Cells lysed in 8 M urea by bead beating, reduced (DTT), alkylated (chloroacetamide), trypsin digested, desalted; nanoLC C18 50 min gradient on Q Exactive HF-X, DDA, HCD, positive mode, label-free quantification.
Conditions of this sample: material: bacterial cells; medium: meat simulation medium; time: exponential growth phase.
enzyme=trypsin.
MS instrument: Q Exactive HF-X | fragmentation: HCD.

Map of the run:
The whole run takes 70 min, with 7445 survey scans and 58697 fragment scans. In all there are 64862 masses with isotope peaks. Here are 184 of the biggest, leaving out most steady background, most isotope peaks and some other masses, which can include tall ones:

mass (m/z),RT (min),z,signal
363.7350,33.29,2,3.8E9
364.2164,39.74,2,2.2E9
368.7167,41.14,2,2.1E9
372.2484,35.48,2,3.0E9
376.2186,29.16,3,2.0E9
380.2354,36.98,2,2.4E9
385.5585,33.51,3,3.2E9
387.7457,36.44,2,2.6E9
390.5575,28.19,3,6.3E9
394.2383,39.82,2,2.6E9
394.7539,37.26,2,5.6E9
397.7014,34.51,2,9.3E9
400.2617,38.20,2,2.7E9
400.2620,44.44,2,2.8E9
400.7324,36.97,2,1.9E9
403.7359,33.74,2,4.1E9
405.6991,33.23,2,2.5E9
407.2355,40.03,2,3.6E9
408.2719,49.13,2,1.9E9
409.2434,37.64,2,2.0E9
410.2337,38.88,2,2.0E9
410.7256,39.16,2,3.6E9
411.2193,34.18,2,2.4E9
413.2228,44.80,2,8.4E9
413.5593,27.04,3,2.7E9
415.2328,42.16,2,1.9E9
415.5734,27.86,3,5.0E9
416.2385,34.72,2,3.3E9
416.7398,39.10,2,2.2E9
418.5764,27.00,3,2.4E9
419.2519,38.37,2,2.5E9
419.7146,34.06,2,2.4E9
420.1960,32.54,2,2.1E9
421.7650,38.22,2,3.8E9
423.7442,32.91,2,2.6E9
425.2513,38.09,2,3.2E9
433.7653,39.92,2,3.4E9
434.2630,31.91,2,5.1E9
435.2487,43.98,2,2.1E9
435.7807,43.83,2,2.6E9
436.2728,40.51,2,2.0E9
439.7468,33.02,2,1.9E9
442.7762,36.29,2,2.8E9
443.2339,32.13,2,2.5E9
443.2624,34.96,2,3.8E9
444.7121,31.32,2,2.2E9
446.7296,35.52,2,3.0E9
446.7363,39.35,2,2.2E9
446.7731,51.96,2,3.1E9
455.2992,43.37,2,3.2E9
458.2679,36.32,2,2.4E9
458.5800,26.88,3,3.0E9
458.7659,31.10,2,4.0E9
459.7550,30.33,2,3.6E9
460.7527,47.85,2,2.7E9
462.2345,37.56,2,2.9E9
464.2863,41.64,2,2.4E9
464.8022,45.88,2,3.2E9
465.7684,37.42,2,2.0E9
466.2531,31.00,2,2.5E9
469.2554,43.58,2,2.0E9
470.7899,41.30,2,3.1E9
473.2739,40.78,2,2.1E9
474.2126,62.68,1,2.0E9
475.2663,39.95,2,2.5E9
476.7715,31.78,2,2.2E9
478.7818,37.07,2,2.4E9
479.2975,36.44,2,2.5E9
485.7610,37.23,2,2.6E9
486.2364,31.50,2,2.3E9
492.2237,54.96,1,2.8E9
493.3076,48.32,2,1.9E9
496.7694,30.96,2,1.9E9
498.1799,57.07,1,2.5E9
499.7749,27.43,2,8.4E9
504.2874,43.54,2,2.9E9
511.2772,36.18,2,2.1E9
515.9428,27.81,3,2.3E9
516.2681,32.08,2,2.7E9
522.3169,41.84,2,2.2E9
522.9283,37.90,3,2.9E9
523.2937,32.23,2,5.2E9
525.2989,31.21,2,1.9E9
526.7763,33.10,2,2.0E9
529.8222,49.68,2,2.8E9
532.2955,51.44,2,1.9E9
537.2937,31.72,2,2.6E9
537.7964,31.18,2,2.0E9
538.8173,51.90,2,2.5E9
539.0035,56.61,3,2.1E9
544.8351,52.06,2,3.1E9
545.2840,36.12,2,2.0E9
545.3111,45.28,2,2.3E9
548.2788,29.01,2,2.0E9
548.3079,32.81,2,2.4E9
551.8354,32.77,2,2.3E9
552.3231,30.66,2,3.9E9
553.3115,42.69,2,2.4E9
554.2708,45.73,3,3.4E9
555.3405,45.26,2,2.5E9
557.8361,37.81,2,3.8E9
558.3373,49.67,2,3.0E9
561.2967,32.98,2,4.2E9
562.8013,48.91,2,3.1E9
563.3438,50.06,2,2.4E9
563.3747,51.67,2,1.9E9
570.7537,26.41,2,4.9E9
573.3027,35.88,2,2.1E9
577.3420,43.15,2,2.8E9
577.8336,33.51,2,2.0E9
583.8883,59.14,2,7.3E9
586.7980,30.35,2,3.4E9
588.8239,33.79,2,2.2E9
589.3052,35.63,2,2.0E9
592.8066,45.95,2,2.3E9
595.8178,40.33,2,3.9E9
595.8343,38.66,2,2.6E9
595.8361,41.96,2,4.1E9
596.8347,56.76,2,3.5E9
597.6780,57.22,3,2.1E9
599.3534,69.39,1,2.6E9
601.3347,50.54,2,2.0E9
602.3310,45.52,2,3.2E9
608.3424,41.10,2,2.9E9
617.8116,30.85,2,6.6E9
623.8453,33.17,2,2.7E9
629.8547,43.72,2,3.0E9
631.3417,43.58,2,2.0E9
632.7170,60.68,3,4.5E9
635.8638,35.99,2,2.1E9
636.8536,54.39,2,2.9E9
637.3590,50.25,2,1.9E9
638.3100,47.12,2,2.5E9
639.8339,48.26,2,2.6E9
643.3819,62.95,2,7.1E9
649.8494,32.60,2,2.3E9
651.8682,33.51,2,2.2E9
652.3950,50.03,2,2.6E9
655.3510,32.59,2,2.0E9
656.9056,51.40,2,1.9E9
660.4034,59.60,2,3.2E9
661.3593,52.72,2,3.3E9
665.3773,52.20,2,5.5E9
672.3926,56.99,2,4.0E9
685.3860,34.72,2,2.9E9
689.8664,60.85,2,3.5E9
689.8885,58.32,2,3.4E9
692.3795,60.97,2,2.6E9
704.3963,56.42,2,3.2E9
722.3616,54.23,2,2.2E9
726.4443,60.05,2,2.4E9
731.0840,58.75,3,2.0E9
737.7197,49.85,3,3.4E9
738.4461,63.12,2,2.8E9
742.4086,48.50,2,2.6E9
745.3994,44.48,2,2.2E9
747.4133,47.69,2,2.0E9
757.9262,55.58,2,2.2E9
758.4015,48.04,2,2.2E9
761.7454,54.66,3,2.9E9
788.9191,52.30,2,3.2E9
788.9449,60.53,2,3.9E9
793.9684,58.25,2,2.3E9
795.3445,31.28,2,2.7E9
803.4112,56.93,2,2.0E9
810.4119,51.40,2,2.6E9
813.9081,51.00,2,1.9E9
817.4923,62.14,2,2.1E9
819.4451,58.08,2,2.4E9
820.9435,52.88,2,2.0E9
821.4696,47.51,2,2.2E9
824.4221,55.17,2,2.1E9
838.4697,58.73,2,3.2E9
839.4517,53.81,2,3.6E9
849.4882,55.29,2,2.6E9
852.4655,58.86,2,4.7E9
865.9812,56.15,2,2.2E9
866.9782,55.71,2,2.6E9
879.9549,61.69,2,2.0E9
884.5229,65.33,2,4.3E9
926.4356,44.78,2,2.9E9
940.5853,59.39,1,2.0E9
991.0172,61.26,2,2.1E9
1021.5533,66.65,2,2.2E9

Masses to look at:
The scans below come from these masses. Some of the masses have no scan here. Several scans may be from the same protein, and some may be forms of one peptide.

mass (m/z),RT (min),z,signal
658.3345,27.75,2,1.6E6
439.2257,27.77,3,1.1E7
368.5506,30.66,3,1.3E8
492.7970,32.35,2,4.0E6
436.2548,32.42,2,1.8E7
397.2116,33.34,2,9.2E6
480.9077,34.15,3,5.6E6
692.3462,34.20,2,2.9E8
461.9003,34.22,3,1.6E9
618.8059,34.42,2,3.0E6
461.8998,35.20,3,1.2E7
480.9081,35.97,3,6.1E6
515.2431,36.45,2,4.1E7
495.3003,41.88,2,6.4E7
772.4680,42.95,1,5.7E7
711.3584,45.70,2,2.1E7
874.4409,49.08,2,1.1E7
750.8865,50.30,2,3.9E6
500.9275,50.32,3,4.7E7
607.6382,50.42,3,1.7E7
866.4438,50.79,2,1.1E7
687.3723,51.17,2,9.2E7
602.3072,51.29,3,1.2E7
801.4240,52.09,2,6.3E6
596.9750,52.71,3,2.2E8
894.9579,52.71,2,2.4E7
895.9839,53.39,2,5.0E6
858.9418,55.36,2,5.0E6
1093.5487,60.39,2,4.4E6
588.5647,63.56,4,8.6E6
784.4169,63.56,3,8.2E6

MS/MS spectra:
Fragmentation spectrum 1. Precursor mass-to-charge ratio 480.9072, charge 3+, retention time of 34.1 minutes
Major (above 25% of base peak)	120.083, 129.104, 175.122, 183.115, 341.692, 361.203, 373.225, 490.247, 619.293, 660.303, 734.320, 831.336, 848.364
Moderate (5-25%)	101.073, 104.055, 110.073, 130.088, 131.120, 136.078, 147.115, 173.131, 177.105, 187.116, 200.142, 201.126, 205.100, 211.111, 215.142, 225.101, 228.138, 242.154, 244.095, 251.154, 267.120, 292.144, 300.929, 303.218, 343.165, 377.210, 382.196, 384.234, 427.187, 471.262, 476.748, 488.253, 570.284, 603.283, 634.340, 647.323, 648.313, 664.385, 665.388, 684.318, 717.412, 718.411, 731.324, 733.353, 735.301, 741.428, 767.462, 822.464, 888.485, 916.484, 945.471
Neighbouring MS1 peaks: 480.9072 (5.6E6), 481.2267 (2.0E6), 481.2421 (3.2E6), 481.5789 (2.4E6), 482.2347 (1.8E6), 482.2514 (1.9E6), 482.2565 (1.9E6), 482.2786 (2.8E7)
Peptide: FGPH(+57.02)TLAGDDPTR
Estimated probability: 85%
Close rivals: another sequence or form - 15%
Peak identities:
mz,ion
120.083,Imm-F
373.225,y(3)
175.122,y(1)
660.303,y(6)
110.073,Imm-H
488.253,y(4)
647.323,y(12)++
177.105,a(2)
187.116,y(3)++
603.283,y(5)
634.340,internal PH(+57.02)TLAG
570.284,y(10)++
244.095,internal AGD
205.100,b(2)
945.471,y(9)
242.154,internal LAG

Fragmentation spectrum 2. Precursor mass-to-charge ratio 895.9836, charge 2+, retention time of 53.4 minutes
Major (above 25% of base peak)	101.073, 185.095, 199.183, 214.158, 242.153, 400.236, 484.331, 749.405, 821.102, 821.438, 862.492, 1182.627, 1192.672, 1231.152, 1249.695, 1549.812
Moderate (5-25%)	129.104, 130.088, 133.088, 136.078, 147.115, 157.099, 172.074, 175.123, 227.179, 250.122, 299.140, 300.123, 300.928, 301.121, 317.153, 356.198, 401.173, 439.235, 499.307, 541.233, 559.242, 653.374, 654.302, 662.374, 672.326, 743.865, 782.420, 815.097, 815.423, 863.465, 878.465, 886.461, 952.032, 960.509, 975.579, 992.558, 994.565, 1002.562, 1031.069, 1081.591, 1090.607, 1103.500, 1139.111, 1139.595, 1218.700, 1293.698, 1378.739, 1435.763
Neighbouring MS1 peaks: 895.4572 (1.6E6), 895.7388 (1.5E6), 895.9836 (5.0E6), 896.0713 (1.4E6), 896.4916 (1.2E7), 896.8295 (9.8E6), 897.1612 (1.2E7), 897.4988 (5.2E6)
Peptide: (+57.02)-AINGEGPTVIETLTYR
Estimated probability: 70%
Close rivals: another sequence or form - 30%
Peak identities:
mz,ion
214.158,a(2)
1249.695,y(11)
101.073,a(1)
1192.672,y(10)
1549.812,y(14)
242.153,b(2)
175.123,y(1)
653.374,y(5)
1435.763,y(13)
136.078,Imm-Y
782.420,y(6)
356.198,b(3)
439.235,y(3)
1378.739,y(12)
994.565,y(8)
878.465,y(7)-NH3

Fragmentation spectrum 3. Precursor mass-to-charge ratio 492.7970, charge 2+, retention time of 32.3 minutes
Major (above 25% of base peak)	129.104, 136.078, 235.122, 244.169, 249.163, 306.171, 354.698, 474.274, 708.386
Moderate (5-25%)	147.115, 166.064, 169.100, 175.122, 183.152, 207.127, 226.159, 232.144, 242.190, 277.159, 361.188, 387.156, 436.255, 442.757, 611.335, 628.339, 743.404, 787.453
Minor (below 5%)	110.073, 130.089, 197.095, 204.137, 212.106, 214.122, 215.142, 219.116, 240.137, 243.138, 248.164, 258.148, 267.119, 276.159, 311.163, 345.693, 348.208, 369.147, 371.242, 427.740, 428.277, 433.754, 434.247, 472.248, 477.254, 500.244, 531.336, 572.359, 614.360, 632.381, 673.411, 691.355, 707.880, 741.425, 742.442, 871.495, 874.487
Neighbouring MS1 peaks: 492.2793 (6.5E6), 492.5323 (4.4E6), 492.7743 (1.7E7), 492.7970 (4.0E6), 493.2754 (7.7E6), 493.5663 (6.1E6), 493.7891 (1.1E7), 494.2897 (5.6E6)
Peptide: IKEADAIPK
Estimated probability: 99%
Peak identities:
mz,ion
129.104,y(1)-H2O
244.169,y(2)
743.404,y(7)
436.255,y(8)++
147.115,y(1)
628.339,b(6)
226.159,y(2)-H2O
242.190,b(2)
130.089,y(1)-NH3
614.360,y(6)
741.425,b(7)
871.495,y(8)
427.740,y(8)-NH3++

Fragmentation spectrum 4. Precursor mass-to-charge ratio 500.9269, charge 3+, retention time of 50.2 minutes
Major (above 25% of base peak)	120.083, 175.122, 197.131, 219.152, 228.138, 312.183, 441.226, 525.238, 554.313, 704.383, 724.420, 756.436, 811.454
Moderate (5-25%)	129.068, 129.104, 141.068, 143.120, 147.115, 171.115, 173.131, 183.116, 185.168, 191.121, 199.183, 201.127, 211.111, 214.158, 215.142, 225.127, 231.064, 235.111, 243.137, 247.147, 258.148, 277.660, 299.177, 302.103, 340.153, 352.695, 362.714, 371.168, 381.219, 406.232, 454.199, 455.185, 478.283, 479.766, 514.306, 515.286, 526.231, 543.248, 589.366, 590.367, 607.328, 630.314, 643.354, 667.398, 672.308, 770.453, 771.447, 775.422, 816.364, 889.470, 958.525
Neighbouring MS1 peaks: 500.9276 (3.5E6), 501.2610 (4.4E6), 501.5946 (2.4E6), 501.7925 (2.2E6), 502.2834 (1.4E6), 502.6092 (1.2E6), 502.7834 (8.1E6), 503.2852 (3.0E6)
Peptide: QLDDAFSGIIEHR
Estimated probability: 99%
Peak identities:
mz,ion
120.083,Imm-F
554.313,y(4)
811.454,y(7)
312.183,y(2)
441.226,y(3)
724.420,y(6)
175.122,y(1)
525.238,b(5)-H2O
406.232,y(7)++
214.158,a(2)
302.103,internal DDA
231.064,internal DD
816.364,b(8)-H2O
143.120,internal GI-CO
225.127,b(2)-NH3
455.185,b(4)-NH3
277.660,y(4)++
479.766,y(8)++
454.199,b(4)-H2O
667.398,y(5)
362.714,y(6)++
215.142,internal IE-CO
672.308,b(6)-H2O
235.111,internal FS
958.525,y(8)
340.153,b(3)-NH3
258.148,internal SGI
243.137,internal IE
171.115,internal GI
515.286,y(9)++
543.248,b(5)
630.314,y(11)++

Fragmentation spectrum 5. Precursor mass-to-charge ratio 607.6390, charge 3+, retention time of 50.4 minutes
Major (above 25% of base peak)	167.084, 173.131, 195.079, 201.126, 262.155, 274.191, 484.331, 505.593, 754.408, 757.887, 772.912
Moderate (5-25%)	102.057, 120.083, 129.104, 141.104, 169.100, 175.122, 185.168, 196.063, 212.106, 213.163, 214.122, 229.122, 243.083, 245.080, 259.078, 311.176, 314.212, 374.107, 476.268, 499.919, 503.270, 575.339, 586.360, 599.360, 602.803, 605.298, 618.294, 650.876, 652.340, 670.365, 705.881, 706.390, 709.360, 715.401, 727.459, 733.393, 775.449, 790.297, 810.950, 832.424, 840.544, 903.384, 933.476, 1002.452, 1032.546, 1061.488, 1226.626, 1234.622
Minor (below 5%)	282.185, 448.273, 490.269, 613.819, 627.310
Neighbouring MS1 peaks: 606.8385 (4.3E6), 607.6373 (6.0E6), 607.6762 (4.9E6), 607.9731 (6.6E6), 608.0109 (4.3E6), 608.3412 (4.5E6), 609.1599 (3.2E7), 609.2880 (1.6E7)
Peptide: EM(+15.99)DEEW(+31.99)LLKDPIVR
Estimated probability: 85%
Close rivals: another sequence or form - 15%
Peak identities:
mz,ion
484.331,y(4)
274.191,y(2)
772.912,y(12)++
259.078,b(2)-H2O
175.122,y(1)
599.360,y(5)
706.390,y(11)-H2O++
727.459,y(6)
650.876,y(10)++
374.107,b(3)-H2O
840.544,y(7)
715.401,y(11)++
102.057,a(1)
586.360,y(9)++

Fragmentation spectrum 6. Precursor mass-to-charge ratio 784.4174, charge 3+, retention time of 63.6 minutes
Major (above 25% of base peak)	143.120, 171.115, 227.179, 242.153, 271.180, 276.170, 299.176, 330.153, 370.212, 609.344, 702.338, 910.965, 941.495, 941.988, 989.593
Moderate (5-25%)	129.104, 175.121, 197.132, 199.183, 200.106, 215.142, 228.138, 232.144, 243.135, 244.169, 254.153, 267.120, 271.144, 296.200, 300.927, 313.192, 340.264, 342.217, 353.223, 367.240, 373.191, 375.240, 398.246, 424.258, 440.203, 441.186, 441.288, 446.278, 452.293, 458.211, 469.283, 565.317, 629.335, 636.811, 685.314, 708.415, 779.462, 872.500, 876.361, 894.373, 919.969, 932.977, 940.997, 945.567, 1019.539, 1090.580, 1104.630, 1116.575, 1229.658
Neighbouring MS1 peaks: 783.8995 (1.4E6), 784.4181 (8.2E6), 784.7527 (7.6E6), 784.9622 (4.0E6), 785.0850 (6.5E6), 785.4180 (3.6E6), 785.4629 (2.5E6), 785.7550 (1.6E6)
Peptide: AVAAGVPGVVVDGMDPLAVYAVTR with an aluminium ion in place of three protons (+23.958 Da); the site is not settled
Estimated probability: 90%
Peak identities:
mz,ion
143.120,a(2)
171.115,b(2)
370.212,b(5)
242.153,b(3)
989.593,y(9)
941.988,y(18)++
609.344,y(5)
276.170,y(2)
299.176,internal VAAG
441.288,a(6)
353.223,internal VPGV
469.283,b(6)
708.415,y(6)
342.217,a(5)
446.278,y(4)
1116.575,b(13)
200.106,internal AAG
254.153,internal GVP
175.121,y(1)
375.240,y(3)
932.977,y(18)-H2O++
197.132,internal VP
313.192,b(4)
1104.630,y(10)
452.293,internal PGVVV
228.138,internal AGV

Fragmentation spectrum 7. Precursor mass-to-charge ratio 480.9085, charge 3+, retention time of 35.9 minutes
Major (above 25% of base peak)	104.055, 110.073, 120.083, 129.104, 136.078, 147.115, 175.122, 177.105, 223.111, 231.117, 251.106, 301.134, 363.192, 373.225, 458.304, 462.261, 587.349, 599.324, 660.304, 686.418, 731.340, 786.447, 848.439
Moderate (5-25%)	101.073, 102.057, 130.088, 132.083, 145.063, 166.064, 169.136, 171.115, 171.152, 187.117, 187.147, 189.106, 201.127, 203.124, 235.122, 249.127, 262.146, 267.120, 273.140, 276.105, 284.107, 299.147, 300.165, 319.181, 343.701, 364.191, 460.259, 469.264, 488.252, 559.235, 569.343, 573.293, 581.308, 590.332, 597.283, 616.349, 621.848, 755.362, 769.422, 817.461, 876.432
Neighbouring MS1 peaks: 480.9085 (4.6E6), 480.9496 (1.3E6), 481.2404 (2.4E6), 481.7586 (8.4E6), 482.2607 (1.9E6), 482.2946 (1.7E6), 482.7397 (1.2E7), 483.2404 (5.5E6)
Peptide: FGPH(+57.02)TLAGDDPTR
Estimated probability: 35%
Close rivals: (+57.02)-FGPHTLAGDDPTR - 30%; another sequence or form - 35%
The doubt is over which residue is modified.
Peak identities (top candidate):
mz,ion
373.225,y(3)
177.105,a(2)
120.083,Imm-F
110.073,Imm-H
175.122,y(1)
731.340,y(7)
660.304,y(6)
488.252,y(4)
299.147,b(5)++
597.283,b(5)
187.117,y(3)++

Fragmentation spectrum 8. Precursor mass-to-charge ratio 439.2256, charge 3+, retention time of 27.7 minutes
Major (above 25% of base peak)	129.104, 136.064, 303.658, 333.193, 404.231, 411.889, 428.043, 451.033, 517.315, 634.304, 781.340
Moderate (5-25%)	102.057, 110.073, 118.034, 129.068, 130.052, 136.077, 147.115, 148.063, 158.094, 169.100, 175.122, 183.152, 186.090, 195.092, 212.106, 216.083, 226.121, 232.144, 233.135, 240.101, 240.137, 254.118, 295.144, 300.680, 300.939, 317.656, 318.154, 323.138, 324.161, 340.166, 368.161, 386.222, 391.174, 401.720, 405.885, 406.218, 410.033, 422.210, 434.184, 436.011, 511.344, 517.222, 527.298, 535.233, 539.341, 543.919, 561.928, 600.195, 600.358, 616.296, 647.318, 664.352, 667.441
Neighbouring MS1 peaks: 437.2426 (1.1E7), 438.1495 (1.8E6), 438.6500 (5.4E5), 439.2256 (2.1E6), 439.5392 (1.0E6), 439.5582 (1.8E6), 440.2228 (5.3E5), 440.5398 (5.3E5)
Peptide: EQGHTVM(+15.99)IATGR
Estimated probability: 99%
Peak identities:
mz,ion
404.231,y(4)
333.193,y(3)
517.315,y(5)
634.304,b(6)-H2O
781.340,b(7)-H2O
102.057,a(1)
175.122,y(1)
391.174,b(7)-H2O++
535.233,b(5)-H2O
600.358,y(6)-CH4SO
317.656,b(6)-H2O++
240.101,b(2)-H2O
232.144,y(2)
664.352,y(6)
386.222,y(4)-H2O
110.073,Imm-H
158.094,y(1)-NH3
434.184,b(4)-H2O

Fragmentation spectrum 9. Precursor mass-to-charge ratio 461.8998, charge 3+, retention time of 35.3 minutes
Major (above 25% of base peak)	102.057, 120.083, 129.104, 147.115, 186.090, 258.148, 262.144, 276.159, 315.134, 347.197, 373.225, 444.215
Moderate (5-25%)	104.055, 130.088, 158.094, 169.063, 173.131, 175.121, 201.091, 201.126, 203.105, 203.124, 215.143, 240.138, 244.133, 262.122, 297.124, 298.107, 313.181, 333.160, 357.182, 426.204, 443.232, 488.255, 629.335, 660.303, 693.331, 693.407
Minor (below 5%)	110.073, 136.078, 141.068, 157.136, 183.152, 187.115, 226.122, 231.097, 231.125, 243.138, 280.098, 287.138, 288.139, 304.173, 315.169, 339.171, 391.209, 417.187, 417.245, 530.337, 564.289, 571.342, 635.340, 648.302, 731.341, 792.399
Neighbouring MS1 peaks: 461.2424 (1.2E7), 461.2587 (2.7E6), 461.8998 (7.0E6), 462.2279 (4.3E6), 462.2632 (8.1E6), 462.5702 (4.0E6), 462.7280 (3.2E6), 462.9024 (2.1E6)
Compared with scan 1, the neutral mass is about 57.02 Da lighter. Shared peaks include that scan's y(1), y(3), y(3)++, y(4) and y(6).
Peptide: FGPHTLAGDDPTR
Estimated probability: 90%
Peak identities:
mz,ion
120.083,Imm-F
373.225,y(3)
158.094,y(1)-NH3
660.303,y(6)
488.255,y(4)
175.121,y(1)
187.115,y(3)++
731.341,y(7)
110.073,Imm-H
635.340,b(6)-H2O
391.209,b(8)++

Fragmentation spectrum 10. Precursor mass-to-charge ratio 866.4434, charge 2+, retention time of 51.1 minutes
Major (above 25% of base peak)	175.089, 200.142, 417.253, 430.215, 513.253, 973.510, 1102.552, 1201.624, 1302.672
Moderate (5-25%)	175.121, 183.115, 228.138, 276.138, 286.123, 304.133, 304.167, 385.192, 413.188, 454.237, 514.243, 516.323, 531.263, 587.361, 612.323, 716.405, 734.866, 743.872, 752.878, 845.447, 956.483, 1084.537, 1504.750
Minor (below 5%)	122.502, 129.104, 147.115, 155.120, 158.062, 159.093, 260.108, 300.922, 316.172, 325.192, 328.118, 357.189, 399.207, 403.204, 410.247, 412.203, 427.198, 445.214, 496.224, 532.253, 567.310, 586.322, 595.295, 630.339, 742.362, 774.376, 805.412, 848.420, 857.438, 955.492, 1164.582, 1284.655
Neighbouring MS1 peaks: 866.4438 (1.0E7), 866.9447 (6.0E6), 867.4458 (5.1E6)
Peptide: NLW(+15.99)TVEQEEAVIER
Estimated probability: 90%
Peak identities:
mz,ion
1102.552,y(9)
1302.672,y(11)
200.142,a(2)
1201.624,y(10)
430.215,b(3)
973.510,y(8)
417.253,y(3)
513.253,b(4)-H2O
845.447,y(7)
304.133,internal W(+15.99)T
286.123,internal W(+15.99)T-H2O
175.121,y(1)
716.405,y(6)
743.872,y(12)-H2O++
587.361,y(5)
228.138,b(2)
612.323,b(5)-H2O
1504.750,y(12)
531.263,b(4)
304.167,y(2)
516.323,y(4)
1084.537,y(9)-H2O
276.138,internal W(+15.99)T-CO
752.878,y(12)++
385.192,internal W(+15.99)TV-H2O
956.483,y(8)-NH3
413.188,b(3)-NH3
1284.655,y(11)-H2O
412.203,b(3)-H2O
316.172,internal LW(+15.99)
955.492,y(8)-H2O
159.093,Imm-W
630.339,b(5)
403.204,internal W(+15.99)TV
857.438,parent-H2O++

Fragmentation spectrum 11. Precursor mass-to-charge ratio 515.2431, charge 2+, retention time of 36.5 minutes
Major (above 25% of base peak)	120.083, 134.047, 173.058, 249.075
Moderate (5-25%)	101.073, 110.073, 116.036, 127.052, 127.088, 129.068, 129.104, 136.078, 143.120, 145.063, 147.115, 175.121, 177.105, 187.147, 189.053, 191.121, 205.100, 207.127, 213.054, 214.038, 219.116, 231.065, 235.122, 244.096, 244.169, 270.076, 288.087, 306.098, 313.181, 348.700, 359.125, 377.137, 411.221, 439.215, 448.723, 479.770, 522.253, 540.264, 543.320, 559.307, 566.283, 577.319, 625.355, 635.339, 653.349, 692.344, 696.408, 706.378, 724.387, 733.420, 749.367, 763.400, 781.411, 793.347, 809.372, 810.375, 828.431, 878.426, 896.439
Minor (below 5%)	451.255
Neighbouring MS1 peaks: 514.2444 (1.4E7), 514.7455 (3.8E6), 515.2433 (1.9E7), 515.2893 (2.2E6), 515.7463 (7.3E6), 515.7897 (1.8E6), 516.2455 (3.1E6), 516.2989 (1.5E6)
Compared with scan 9, this peptide measures about 354.21 Da lighter. Moved by the same mass: scan 9's y(4) to 134.047 (y(1) here), y(6) to 306.098 (y(3) here), y(7) to 377.137 (y(4) here).
Peptide: FGPHTLAGDD
Estimated probability: 99%
Peak identities:
mz,ion
120.083,Imm-F
134.047,y(1)
249.075,y(2)
173.058,internal GD
635.339,b(6)-H2O
724.387,b(7)
244.096,internal AGD
781.411,b(8)
231.065,y(2)-H2O
653.349,b(6)
896.439,b(9)
706.378,b(7)-H2O
540.264,b(5)
116.036,y(1)-H2O
235.122,internal PH
577.319,internal PHTLAG
145.063,internal GD-CO
522.253,b(5)-H2O
439.215,b(4)
306.098,y(3)
763.400,b(8)-H2O
411.221,a(4)
625.355,a(6)
448.723,b(9)++
101.073,internal AG-CO
205.100,b(2)
177.105,a(2)
288.087,y(3)-H2O
129.068,internal AG
110.073,Imm-H
207.127,internal PH-CO
377.137,y(4)
878.426,b(9)-H2O
359.125,y(4)-H2O

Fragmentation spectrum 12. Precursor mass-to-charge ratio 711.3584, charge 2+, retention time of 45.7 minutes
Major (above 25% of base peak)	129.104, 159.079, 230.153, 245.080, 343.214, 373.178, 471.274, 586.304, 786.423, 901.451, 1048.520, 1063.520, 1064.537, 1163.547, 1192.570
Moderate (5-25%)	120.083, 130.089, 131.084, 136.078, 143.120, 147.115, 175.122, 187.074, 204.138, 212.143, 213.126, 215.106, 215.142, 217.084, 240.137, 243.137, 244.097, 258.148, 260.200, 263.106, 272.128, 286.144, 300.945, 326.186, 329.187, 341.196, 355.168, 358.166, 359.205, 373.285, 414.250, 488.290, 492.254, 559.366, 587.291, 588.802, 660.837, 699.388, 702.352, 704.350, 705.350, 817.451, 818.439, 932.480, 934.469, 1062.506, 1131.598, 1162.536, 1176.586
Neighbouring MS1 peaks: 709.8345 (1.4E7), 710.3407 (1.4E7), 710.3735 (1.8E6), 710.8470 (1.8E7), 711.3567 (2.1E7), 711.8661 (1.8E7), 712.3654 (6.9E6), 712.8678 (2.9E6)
Peptide: TKEMDEEWLLK
Estimated probability: 90%
Peak identities:
mz,ion
129.104,y(1)-H2O
1192.570,y(9)
230.153,b(2)
1063.520,y(8)
147.115,y(1)
932.480,y(7)
260.200,y(2)
213.126,b(2)-NH3
817.451,y(6)
660.837,y(10)++
212.143,b(2)-H2O
559.366,y(4)
373.285,y(3)
130.089,y(1)-NH3
702.352,parent-H2O++
1162.536,b(9)
Probable co-eluting peptide: TGVDFDSLDGAPAR, charge 2, m/z 710.84; its peaks: b(2) 159.079, y(1) 175.122, b(3) 258.148, y(3) 343.214, b(4) 373.178, y(4) 414.250, y(5) 471.274, y(6) 586.304, y(7) 699.388, y(8) 786.423, y(9) 901.451, y(10) 1048.520, y(11) 1163.547

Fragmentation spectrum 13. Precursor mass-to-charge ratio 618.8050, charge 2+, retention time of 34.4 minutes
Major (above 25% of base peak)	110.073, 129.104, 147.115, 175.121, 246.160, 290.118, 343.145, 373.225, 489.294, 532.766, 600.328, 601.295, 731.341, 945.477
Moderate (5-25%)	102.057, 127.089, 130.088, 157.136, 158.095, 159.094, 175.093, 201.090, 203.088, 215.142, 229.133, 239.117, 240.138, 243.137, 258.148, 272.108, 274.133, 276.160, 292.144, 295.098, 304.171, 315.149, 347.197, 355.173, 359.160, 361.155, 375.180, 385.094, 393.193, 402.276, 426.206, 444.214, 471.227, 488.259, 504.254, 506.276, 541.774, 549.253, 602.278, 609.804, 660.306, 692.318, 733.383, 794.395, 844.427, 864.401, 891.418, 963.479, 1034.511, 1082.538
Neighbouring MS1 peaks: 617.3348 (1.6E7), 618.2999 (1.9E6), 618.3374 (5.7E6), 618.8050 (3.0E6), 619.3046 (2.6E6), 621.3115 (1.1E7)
Compared with scan 9, the neutral mass is about 147.08 Da lighter. Shared peaks include that scan's y(1), y(3), y(4), y(6) and y(7).
Peptide: GPHTLAGDDPTR
Estimated probability: 90%
Peak identities:
mz,ion
373.225,y(3)
175.121,y(1)
945.477,y(9)
731.341,y(7)
532.766,y(10)-H2O++
110.073,Imm-H
844.427,y(8)
127.089,a(2)
541.774,y(10)++
488.259,y(4)
274.133,b(3)-H2O
292.144,b(3)
471.227,y(4)-NH3
660.306,y(6)
609.804,parent-H2O++
158.095,y(1)-NH3
393.193,b(4)
864.401,b(9)
1082.538,y(10)
506.276,b(5)
375.180,b(4)-H2O

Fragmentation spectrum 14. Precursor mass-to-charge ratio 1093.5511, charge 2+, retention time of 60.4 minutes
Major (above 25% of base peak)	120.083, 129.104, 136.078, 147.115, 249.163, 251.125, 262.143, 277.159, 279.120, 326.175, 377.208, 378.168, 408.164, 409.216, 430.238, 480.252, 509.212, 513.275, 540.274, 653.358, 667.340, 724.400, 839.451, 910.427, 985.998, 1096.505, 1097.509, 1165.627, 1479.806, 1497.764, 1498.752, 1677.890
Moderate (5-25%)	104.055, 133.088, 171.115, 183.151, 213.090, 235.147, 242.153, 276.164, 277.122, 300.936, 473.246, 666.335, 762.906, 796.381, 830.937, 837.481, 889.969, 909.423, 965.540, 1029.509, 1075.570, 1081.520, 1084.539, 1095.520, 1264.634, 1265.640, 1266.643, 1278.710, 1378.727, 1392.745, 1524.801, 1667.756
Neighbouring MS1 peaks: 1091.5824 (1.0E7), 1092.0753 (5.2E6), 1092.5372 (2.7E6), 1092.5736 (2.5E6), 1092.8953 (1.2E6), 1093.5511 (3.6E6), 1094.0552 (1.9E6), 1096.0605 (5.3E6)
Peptide: MFETPTSNIAEQIAIYTEK
Estimated probability: 99%
Peak identities:
mz,ion
540.274,y(4)
251.125,a(2)
279.120,b(2)
1677.890,y(15)
1165.627,y(10)
408.164,b(3)
277.159,internal IY
839.451,y(15)++
377.208,y(3)
136.078,Imm-Y
249.163,internal IY-CO
724.400,y(6)
147.115,y(1)
509.212,b(4)
653.358,y(5)
129.104,y(1)-H2O
513.275,internal PTSNI
120.083,Imm-F
1479.806,y(13)
378.168,internal FET
965.540,y(8)
242.153,internal QI
889.969,y(16)++
1084.539,parent-H2O++
277.122,internal FE
830.937,y(15)-NH3++
1278.710,y(11)
837.481,y(7)
1392.745,y(12)
104.055,Imm-M

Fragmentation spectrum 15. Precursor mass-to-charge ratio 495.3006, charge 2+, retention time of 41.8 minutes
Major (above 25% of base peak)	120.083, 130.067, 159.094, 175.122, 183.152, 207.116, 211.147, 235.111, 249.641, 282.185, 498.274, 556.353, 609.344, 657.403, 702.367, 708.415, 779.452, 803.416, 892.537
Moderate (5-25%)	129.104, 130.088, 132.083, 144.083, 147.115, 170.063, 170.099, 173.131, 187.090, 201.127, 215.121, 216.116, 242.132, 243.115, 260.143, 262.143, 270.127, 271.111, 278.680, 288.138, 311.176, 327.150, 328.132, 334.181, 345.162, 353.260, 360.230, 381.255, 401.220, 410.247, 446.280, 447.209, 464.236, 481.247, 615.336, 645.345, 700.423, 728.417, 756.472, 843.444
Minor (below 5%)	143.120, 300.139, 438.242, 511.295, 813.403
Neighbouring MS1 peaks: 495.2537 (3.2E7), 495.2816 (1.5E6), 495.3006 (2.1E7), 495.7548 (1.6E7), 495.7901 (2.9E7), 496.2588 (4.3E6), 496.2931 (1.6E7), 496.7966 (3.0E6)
Against scan 6, this peptide measures about 1361.64 Da lighter. Shared peaks include that scan's y(1), y(4), y(5) and y(6).
Peptide: PLAVYAVTR
Estimated probability: 99%
Peak identities:
mz,ion
779.452,y(7)
183.152,a(2)
609.344,y(5)
211.147,b(2)
282.185,b(3)
708.415,y(6)
892.537,y(8)
175.122,y(1)
446.280,y(4)
334.181,internal AVY
353.260,a(4)
381.255,b(4)

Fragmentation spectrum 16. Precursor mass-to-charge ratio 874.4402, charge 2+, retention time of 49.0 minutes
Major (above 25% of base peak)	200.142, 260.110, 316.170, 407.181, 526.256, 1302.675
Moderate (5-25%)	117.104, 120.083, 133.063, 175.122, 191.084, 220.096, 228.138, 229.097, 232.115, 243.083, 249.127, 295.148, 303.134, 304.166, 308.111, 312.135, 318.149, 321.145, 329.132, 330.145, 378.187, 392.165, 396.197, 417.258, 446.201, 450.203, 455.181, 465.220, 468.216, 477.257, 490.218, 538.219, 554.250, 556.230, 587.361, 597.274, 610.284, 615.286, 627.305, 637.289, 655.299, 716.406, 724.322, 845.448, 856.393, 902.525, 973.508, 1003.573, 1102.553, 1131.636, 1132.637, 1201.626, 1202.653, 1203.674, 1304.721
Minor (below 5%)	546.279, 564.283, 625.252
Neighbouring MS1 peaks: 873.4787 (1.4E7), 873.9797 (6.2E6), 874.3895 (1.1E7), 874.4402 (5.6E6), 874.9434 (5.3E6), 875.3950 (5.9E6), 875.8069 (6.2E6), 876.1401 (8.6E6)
Relative to scan 10, the neutral mass is about 15.99 Da heavier. The peaks in common include scan 10's y(2), y(5), y(6), y(7), y(8), y(9), y(10) and y(11).
Peptide: NLW(+31.99)TVEQEEAVIER
Estimated probability: 90%
Peak identities:
mz,ion
200.142,a(2)
1302.675,y(11)
228.138,b(2)
1102.553,y(9)
1201.626,y(10)
973.508,y(8)
845.448,y(7)
175.122,y(1)
716.406,y(6)
304.166,y(2)
587.361,y(5)

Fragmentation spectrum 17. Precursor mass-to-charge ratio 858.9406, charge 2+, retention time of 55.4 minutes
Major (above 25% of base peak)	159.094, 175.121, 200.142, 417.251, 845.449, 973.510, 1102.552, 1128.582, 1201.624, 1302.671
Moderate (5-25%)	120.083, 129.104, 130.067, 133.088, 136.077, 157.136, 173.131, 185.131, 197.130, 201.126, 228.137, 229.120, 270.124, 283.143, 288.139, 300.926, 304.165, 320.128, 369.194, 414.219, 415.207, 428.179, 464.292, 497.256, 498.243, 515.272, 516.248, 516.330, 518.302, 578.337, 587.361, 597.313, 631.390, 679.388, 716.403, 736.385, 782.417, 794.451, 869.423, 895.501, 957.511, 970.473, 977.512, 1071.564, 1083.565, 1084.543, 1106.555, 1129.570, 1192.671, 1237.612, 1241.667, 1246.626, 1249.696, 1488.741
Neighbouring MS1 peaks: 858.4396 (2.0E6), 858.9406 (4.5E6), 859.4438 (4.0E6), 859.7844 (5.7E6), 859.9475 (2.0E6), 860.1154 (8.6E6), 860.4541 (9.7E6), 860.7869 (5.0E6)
Peptide: NLWTVEQEEAVIER as its M+1 isotope
Estimated probability: 75%
Close rivals: N(+0.98)LWTVEQEEAVIER - 15%
The extra dalton could be deamidation or an isotope peak.
Peak identities (top candidate):
mz,ion
159.094,Imm-W
1102.552,y(9)
1302.671,y(11)
1201.624,y(10)
200.142,a(2)
973.510,y(8)
417.251,y(3)
175.121,y(1)
845.449,y(7)
228.137,b(2)
498.243,b(4)-NH3
414.219,b(3)
201.126,internal TV
716.403,y(6)
587.361,y(5)
304.165,y(2)
1084.543,y(9)-H2O
229.120,internal VE
597.313,b(5)-NH3
288.139,internal WT
1488.741,y(12)
497.256,b(4)-H2O
515.272,b(4)
173.131,internal TV-CO

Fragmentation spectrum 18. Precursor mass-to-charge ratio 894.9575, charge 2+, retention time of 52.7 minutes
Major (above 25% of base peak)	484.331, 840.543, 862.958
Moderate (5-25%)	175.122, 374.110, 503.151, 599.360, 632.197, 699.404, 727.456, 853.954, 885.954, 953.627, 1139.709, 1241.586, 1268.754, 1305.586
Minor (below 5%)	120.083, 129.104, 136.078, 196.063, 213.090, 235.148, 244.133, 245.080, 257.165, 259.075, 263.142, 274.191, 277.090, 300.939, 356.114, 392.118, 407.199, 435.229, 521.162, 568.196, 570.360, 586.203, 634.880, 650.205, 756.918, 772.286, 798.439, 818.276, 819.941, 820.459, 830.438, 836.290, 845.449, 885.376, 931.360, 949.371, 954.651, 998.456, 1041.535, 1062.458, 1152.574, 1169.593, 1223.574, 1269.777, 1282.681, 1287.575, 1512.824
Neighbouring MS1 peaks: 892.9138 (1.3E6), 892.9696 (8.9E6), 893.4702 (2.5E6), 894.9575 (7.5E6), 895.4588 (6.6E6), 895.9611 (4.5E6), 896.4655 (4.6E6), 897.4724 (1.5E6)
Relative to scan 5, the neutral mass is about 31.99 Da lighter. Recurring here: that scan's y(1), y(2), y(4), y(5), y(6) and y(7). Moved by the same mass, divided by the ion's charge: that scan's y(9)++ to 570.360, y(10)++ to 634.880, y(11)++ to 699.404, y(12)++ to 756.918.
Peptide: EM(+15.99)DEEWLLKDPIVR
Estimated probability: 99%
Peak identities:
mz,ion
484.331,y(4)
862.958,parent-CH4SO++
840.543,y(7)
885.954,parent-H2O++
727.456,y(6)
953.627,y(8)
599.360,y(5)
175.122,y(1)
1305.586,b(10)
1139.709,y(9)
1241.586,b(10)-CH4SO
374.110,b(3)-H2O
699.404,y(11)++
503.151,b(4)-H2O
1268.754,y(10)
632.197,b(5)-H2O
245.080,internal DE
949.371,b(7)
570.360,y(9)++
1287.575,b(10)-H2O
650.205,b(5)
818.276,b(6)-H2O
836.290,b(6)
277.090,b(2)
756.918,y(12)++
521.162,b(4)
1512.824,y(12)
634.880,y(10)++
772.286,b(6)-CH4SO
885.376,b(7)-CH4SO
1062.458,b(8)
244.133,internal KD
274.191,y(2)
830.438,y(13)++
392.118,b(3)
586.203,b(5)-CH4SO
931.360,b(7)-H2O
213.090,b(2)-CH4SO
998.456,b(8)-CH4SO
798.439,y(13)-CH4SO++
257.165,y(2)-NH3

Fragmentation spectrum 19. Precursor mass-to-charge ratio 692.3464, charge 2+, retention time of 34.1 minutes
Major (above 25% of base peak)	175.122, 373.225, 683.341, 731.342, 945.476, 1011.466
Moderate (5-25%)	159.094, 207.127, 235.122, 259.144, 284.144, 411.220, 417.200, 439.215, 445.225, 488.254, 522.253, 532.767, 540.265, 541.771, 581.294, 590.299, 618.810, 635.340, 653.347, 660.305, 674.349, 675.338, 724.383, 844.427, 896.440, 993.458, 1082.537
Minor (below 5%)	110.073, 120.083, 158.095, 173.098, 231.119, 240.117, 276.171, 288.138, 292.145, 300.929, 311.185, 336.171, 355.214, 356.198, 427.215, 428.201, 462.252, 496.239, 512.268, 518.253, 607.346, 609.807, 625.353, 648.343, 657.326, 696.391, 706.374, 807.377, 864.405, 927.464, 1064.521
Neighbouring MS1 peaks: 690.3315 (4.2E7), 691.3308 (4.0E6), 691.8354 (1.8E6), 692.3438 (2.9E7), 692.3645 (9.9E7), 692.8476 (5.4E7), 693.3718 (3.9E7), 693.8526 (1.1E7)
Same neutral mass as scan 9, in a different charge state. Shared peaks include that scan's y(1), y(3), y(4), y(6) and y(7).
Peptide: FGPHTLAGDDPTR
Estimated probability: 99%
Peak identities:
mz,ion
373.225,y(3)
683.341,parent-H2O++
945.476,y(9)
175.122,y(1)
731.342,y(7)
1011.466,b(10)
844.427,y(8)
590.299,y(11)++
488.254,y(4)
235.122,internal PH
660.305,y(6)
439.215,b(4)
618.810,y(12)++
411.220,a(4)
540.265,b(5)
1082.537,y(10)
581.294,y(11)-H2O++
635.340,b(6)-H2O
259.144,y(2)-NH3
541.771,y(10)++
522.253,b(5)-H2O
724.383,b(7)
207.127,internal PH-CO
653.347,b(6)
896.440,b(9)
993.458,b(10)-H2O
532.767,y(10)-H2O++
284.144,b(3)-H2O
706.374,b(7)-H2O
110.073,Imm-H
927.464,y(9)-H2O
512.268,a(5)
625.353,a(6)
356.198,y(3)-NH3
292.145,internal GPH
158.095,y(1)-NH3
609.807,y(12)-H2O++
276.171,y(2)
696.391,a(7)
355.214,y(3)-H2O
120.083,Imm-F
336.171,internal PHT
1064.521,y(10)-H2O

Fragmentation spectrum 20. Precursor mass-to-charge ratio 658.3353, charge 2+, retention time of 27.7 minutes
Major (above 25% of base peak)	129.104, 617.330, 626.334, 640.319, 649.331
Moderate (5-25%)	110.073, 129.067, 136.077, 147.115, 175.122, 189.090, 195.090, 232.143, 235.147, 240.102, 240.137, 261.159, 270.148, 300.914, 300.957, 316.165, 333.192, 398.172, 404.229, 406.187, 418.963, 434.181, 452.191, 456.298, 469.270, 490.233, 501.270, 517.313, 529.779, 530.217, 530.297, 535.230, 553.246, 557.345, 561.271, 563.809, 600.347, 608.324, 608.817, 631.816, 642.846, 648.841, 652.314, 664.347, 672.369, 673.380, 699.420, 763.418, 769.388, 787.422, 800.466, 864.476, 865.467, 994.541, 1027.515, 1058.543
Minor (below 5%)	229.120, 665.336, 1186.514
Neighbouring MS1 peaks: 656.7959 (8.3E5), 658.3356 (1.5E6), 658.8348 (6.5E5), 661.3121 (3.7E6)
Same neutral mass as scan 8, at another charge and at about the same time. Shared peaks include that scan's y(1), y(2), y(3), y(4), y(5) and y(6).
Peptide: EQGHTVM(+15.99)IATGR
Estimated probability: 99%
Peak identities:
mz,ion
649.331,parent-H2O++
626.334,parent-CH4SO++
864.476,y(8)
175.122,y(1)
529.779,y(10)++
800.466,y(8)-CH4SO
699.420,y(7)-CH4SO
501.270,y(9)++
404.229,y(4)
434.181,b(4)-H2O
763.418,y(7)
110.073,Imm-H
452.191,b(4)
535.230,b(5)-H2O
333.192,y(3)
664.347,y(6)
1058.543,y(10)
240.102,b(2)-H2O
553.246,b(5)
517.313,y(5)
469.270,y(9)-CH4SO++
232.143,y(2)
316.165,y(3)-NH3
652.314,b(6)

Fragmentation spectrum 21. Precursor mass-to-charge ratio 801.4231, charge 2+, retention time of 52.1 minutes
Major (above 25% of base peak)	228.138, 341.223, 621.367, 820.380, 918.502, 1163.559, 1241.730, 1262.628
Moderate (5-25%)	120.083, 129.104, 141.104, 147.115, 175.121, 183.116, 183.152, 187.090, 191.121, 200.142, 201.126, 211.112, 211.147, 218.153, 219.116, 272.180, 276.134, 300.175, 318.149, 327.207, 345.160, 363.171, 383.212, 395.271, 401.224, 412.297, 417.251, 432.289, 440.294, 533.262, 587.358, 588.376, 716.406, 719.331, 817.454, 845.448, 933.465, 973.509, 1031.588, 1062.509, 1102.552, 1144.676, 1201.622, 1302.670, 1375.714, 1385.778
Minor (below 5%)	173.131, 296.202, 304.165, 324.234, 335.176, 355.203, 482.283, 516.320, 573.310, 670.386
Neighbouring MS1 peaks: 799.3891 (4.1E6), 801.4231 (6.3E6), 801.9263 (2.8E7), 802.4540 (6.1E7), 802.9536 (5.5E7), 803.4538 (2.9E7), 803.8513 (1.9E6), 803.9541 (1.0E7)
Compared with scan 10, this peptide measures about 130.04 Da lighter. Recurring here: that scan's y(4), y(5), y(6), y(7), y(8), y(9), y(10) and y(11). Shifted by that mass: that scan's b(3) to 300.175 (b(2) here), b(4) to 401.224 (b(3) here).
Peptide: LWTVEQEEAVIER
Estimated probability: 99%
Peak identities:
mz,ion
1302.670,y(11)
1102.552,y(9)
300.175,b(2)
272.180,a(2)
973.509,y(8)
1201.622,y(10)
401.224,b(3)
845.448,y(7)
383.212,b(3)-H2O
417.251,y(3)
716.406,y(6)
587.358,y(5)
175.121,y(1)
304.165,y(2)
516.320,y(4)
482.283,b(4)-H2O

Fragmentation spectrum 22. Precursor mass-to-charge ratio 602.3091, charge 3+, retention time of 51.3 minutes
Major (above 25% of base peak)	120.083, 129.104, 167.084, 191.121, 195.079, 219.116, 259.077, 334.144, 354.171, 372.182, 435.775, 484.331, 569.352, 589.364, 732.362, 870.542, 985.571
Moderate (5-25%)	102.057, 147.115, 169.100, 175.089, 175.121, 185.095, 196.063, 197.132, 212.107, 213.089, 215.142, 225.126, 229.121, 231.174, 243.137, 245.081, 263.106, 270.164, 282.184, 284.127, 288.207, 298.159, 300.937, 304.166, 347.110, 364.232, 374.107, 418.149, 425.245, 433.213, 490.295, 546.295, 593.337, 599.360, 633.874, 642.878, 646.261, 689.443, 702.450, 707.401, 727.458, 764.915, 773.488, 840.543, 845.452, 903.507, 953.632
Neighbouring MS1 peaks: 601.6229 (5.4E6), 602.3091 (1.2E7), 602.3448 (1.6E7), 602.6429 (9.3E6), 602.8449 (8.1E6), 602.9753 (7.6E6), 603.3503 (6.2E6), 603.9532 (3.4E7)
Relative to scan 18, the neutral mass is about 16.01 Da heavier. The peaks in common include that scan's y(1), y(4), y(5), y(6), y(7) and y(8). Shifted by that mass, divided by the ion's charge: that scan's y(10)++ to 642.878, y(11)++ to 707.401, y(12)++ to 764.915.
Peptide: EM(+15.99)DEEW(+15.99)LLKDPIVR
Estimated probability: 75%
Close rivals: another sequence or form - 25%
Peak identities:
mz,ion
484.331,y(4)
569.352,y(9)-H2O++
259.077,b(2)-H2O
764.915,y(12)++
840.543,y(7)
599.360,y(5)
175.121,y(1)
374.107,b(3)-H2O
727.458,y(6)
102.057,a(1)
213.089,b(2)-CH4SO
707.401,y(11)++
642.878,y(10)++
425.245,internal DPIV
633.874,y(10)-H2O++
953.632,y(8)
364.232,y(6)++

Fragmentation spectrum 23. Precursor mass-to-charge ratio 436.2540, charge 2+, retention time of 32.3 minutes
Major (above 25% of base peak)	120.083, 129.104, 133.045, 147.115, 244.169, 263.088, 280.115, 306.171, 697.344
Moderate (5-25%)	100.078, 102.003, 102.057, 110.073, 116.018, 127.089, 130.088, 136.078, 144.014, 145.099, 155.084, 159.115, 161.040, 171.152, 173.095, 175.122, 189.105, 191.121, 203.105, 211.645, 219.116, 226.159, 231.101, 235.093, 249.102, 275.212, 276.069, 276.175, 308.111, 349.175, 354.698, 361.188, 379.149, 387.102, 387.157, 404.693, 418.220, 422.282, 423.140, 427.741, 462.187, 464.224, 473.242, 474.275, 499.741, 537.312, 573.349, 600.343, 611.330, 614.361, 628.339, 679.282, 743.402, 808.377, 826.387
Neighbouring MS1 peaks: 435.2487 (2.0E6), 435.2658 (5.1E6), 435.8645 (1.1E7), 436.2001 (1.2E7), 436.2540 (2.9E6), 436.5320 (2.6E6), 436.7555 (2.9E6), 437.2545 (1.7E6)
Compared with scan 3, the neutral mass is about 113.09 Da lighter. Shared peaks include that scan's y(1), y(2), y(6) and y(7). Shifted by that mass: scan 3's b(7) to 628.339 (b(6) here).
Peptide: KEADAIPK
Estimated probability: 70%
Close rivals: another sequence or form - 30%
Peak identities:
mz,ion
129.104,y(1)-H2O
244.169,y(2)
147.115,y(1)
102.057,Imm-E
130.088,y(1)-NH3
628.339,b(6)
427.741,parent-NH3++
226.159,y(2)-H2O
743.402,y(7)
614.361,y(6)
600.343,a(6)

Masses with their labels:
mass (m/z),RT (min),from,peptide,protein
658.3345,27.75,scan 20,EQGHTVM(+15.99)IATGR,ribZC
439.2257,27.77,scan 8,EQGHTVM(+15.99)IATGR,ribZC
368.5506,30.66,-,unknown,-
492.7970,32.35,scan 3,IKEADAIPK,pdhA
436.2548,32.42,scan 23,KEADAIPK (uncertain),"pdhA, if the peptide is right"
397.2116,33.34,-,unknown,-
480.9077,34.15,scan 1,FGPH(+57.02)TLAGDDPTR,pdhA
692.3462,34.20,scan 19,FGPHTLAGDDPTR,pdhA
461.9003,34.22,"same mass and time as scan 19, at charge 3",FGPHTLAGDDPTR,pdhA
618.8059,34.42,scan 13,GPHTLAGDDPTR,pdhA
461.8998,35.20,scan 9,FGPHTLAGDDPTR,pdhA
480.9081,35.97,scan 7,FGPH(+57.02)TLAGDDPTR (only a guess),"pdhA, if the peptide is right"
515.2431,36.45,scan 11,FGPHTLAGDD,pdhA
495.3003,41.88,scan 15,PLAVYAVTR,pdhA
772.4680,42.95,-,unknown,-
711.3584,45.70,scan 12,TKEMDEEWLLK,pdhA
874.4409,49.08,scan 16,NLW(+31.99)TVEQEEAVIER,pdhA
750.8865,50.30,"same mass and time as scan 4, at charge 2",QLDDAFSGIIEHR,ribZC
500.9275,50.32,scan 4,QLDDAFSGIIEHR,ribZC
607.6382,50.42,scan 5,EM(+15.99)DEEW(+31.99)LLKDPIVR,pdhA
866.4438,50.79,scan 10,NLW(+15.99)TVEQEEAVIER,pdhA
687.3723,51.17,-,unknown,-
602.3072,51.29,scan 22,EM(+15.99)DEEW(+15.99)LLKDPIVR (uncertain),"pdhA, if the peptide is right"
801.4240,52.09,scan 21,LWTVEQEEAVIER,pdhA
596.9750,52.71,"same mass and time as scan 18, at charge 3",EM(+15.99)DEEWLLKDPIVR,pdhA
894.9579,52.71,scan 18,EM(+15.99)DEEWLLKDPIVR,pdhA
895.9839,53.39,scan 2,(+57.02)-AINGEGPTVIETLTYR (uncertain),"pdhA, if the peptide is right"
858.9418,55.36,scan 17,NLWTVEQEEAVIER as its M+1 isotope (uncertain),pdhA
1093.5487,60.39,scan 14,MFETPTSNIAEQIAIYTEK,pdhA
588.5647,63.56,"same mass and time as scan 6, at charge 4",AVAAGVPGVVVDGMDPLAVYAVTR with an aluminium ion in place of three protons (+23.958 Da) (unlocalised),pdhA
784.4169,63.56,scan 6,"AVAAGVPGVVVDGMDPLAVYAVTR plus an aluminium ion in place of three protons (+23.958 Da), site not determined",pdhA

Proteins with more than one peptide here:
- Scans 1, 3, 5, 6, 9, 10, 11, 12, 13, 14, 15, 16, 17, 18, 19 and 21: 11 peptides of Pyruvate dehydrogenase E1 component subunit alpha (pdhA, A0A1D2LH44). These scans cover residues 226-249, 271-283, 286-301, 310-323, 332-340 and 350-368 of its 371 residues. Scans 2, 7, 22 and 23 may belong here too.
- Scans 4, 8 and 20: 2 peptides of 5-amino-6-ribitylamino-2,4(1H, 3H)-pyrimidinedione 5'-phosphate phosphatase (Promiscuous) (ribZC, A0A1D2KYN2). These scans cover residues 34-45 and 166-178 of its 276 residues.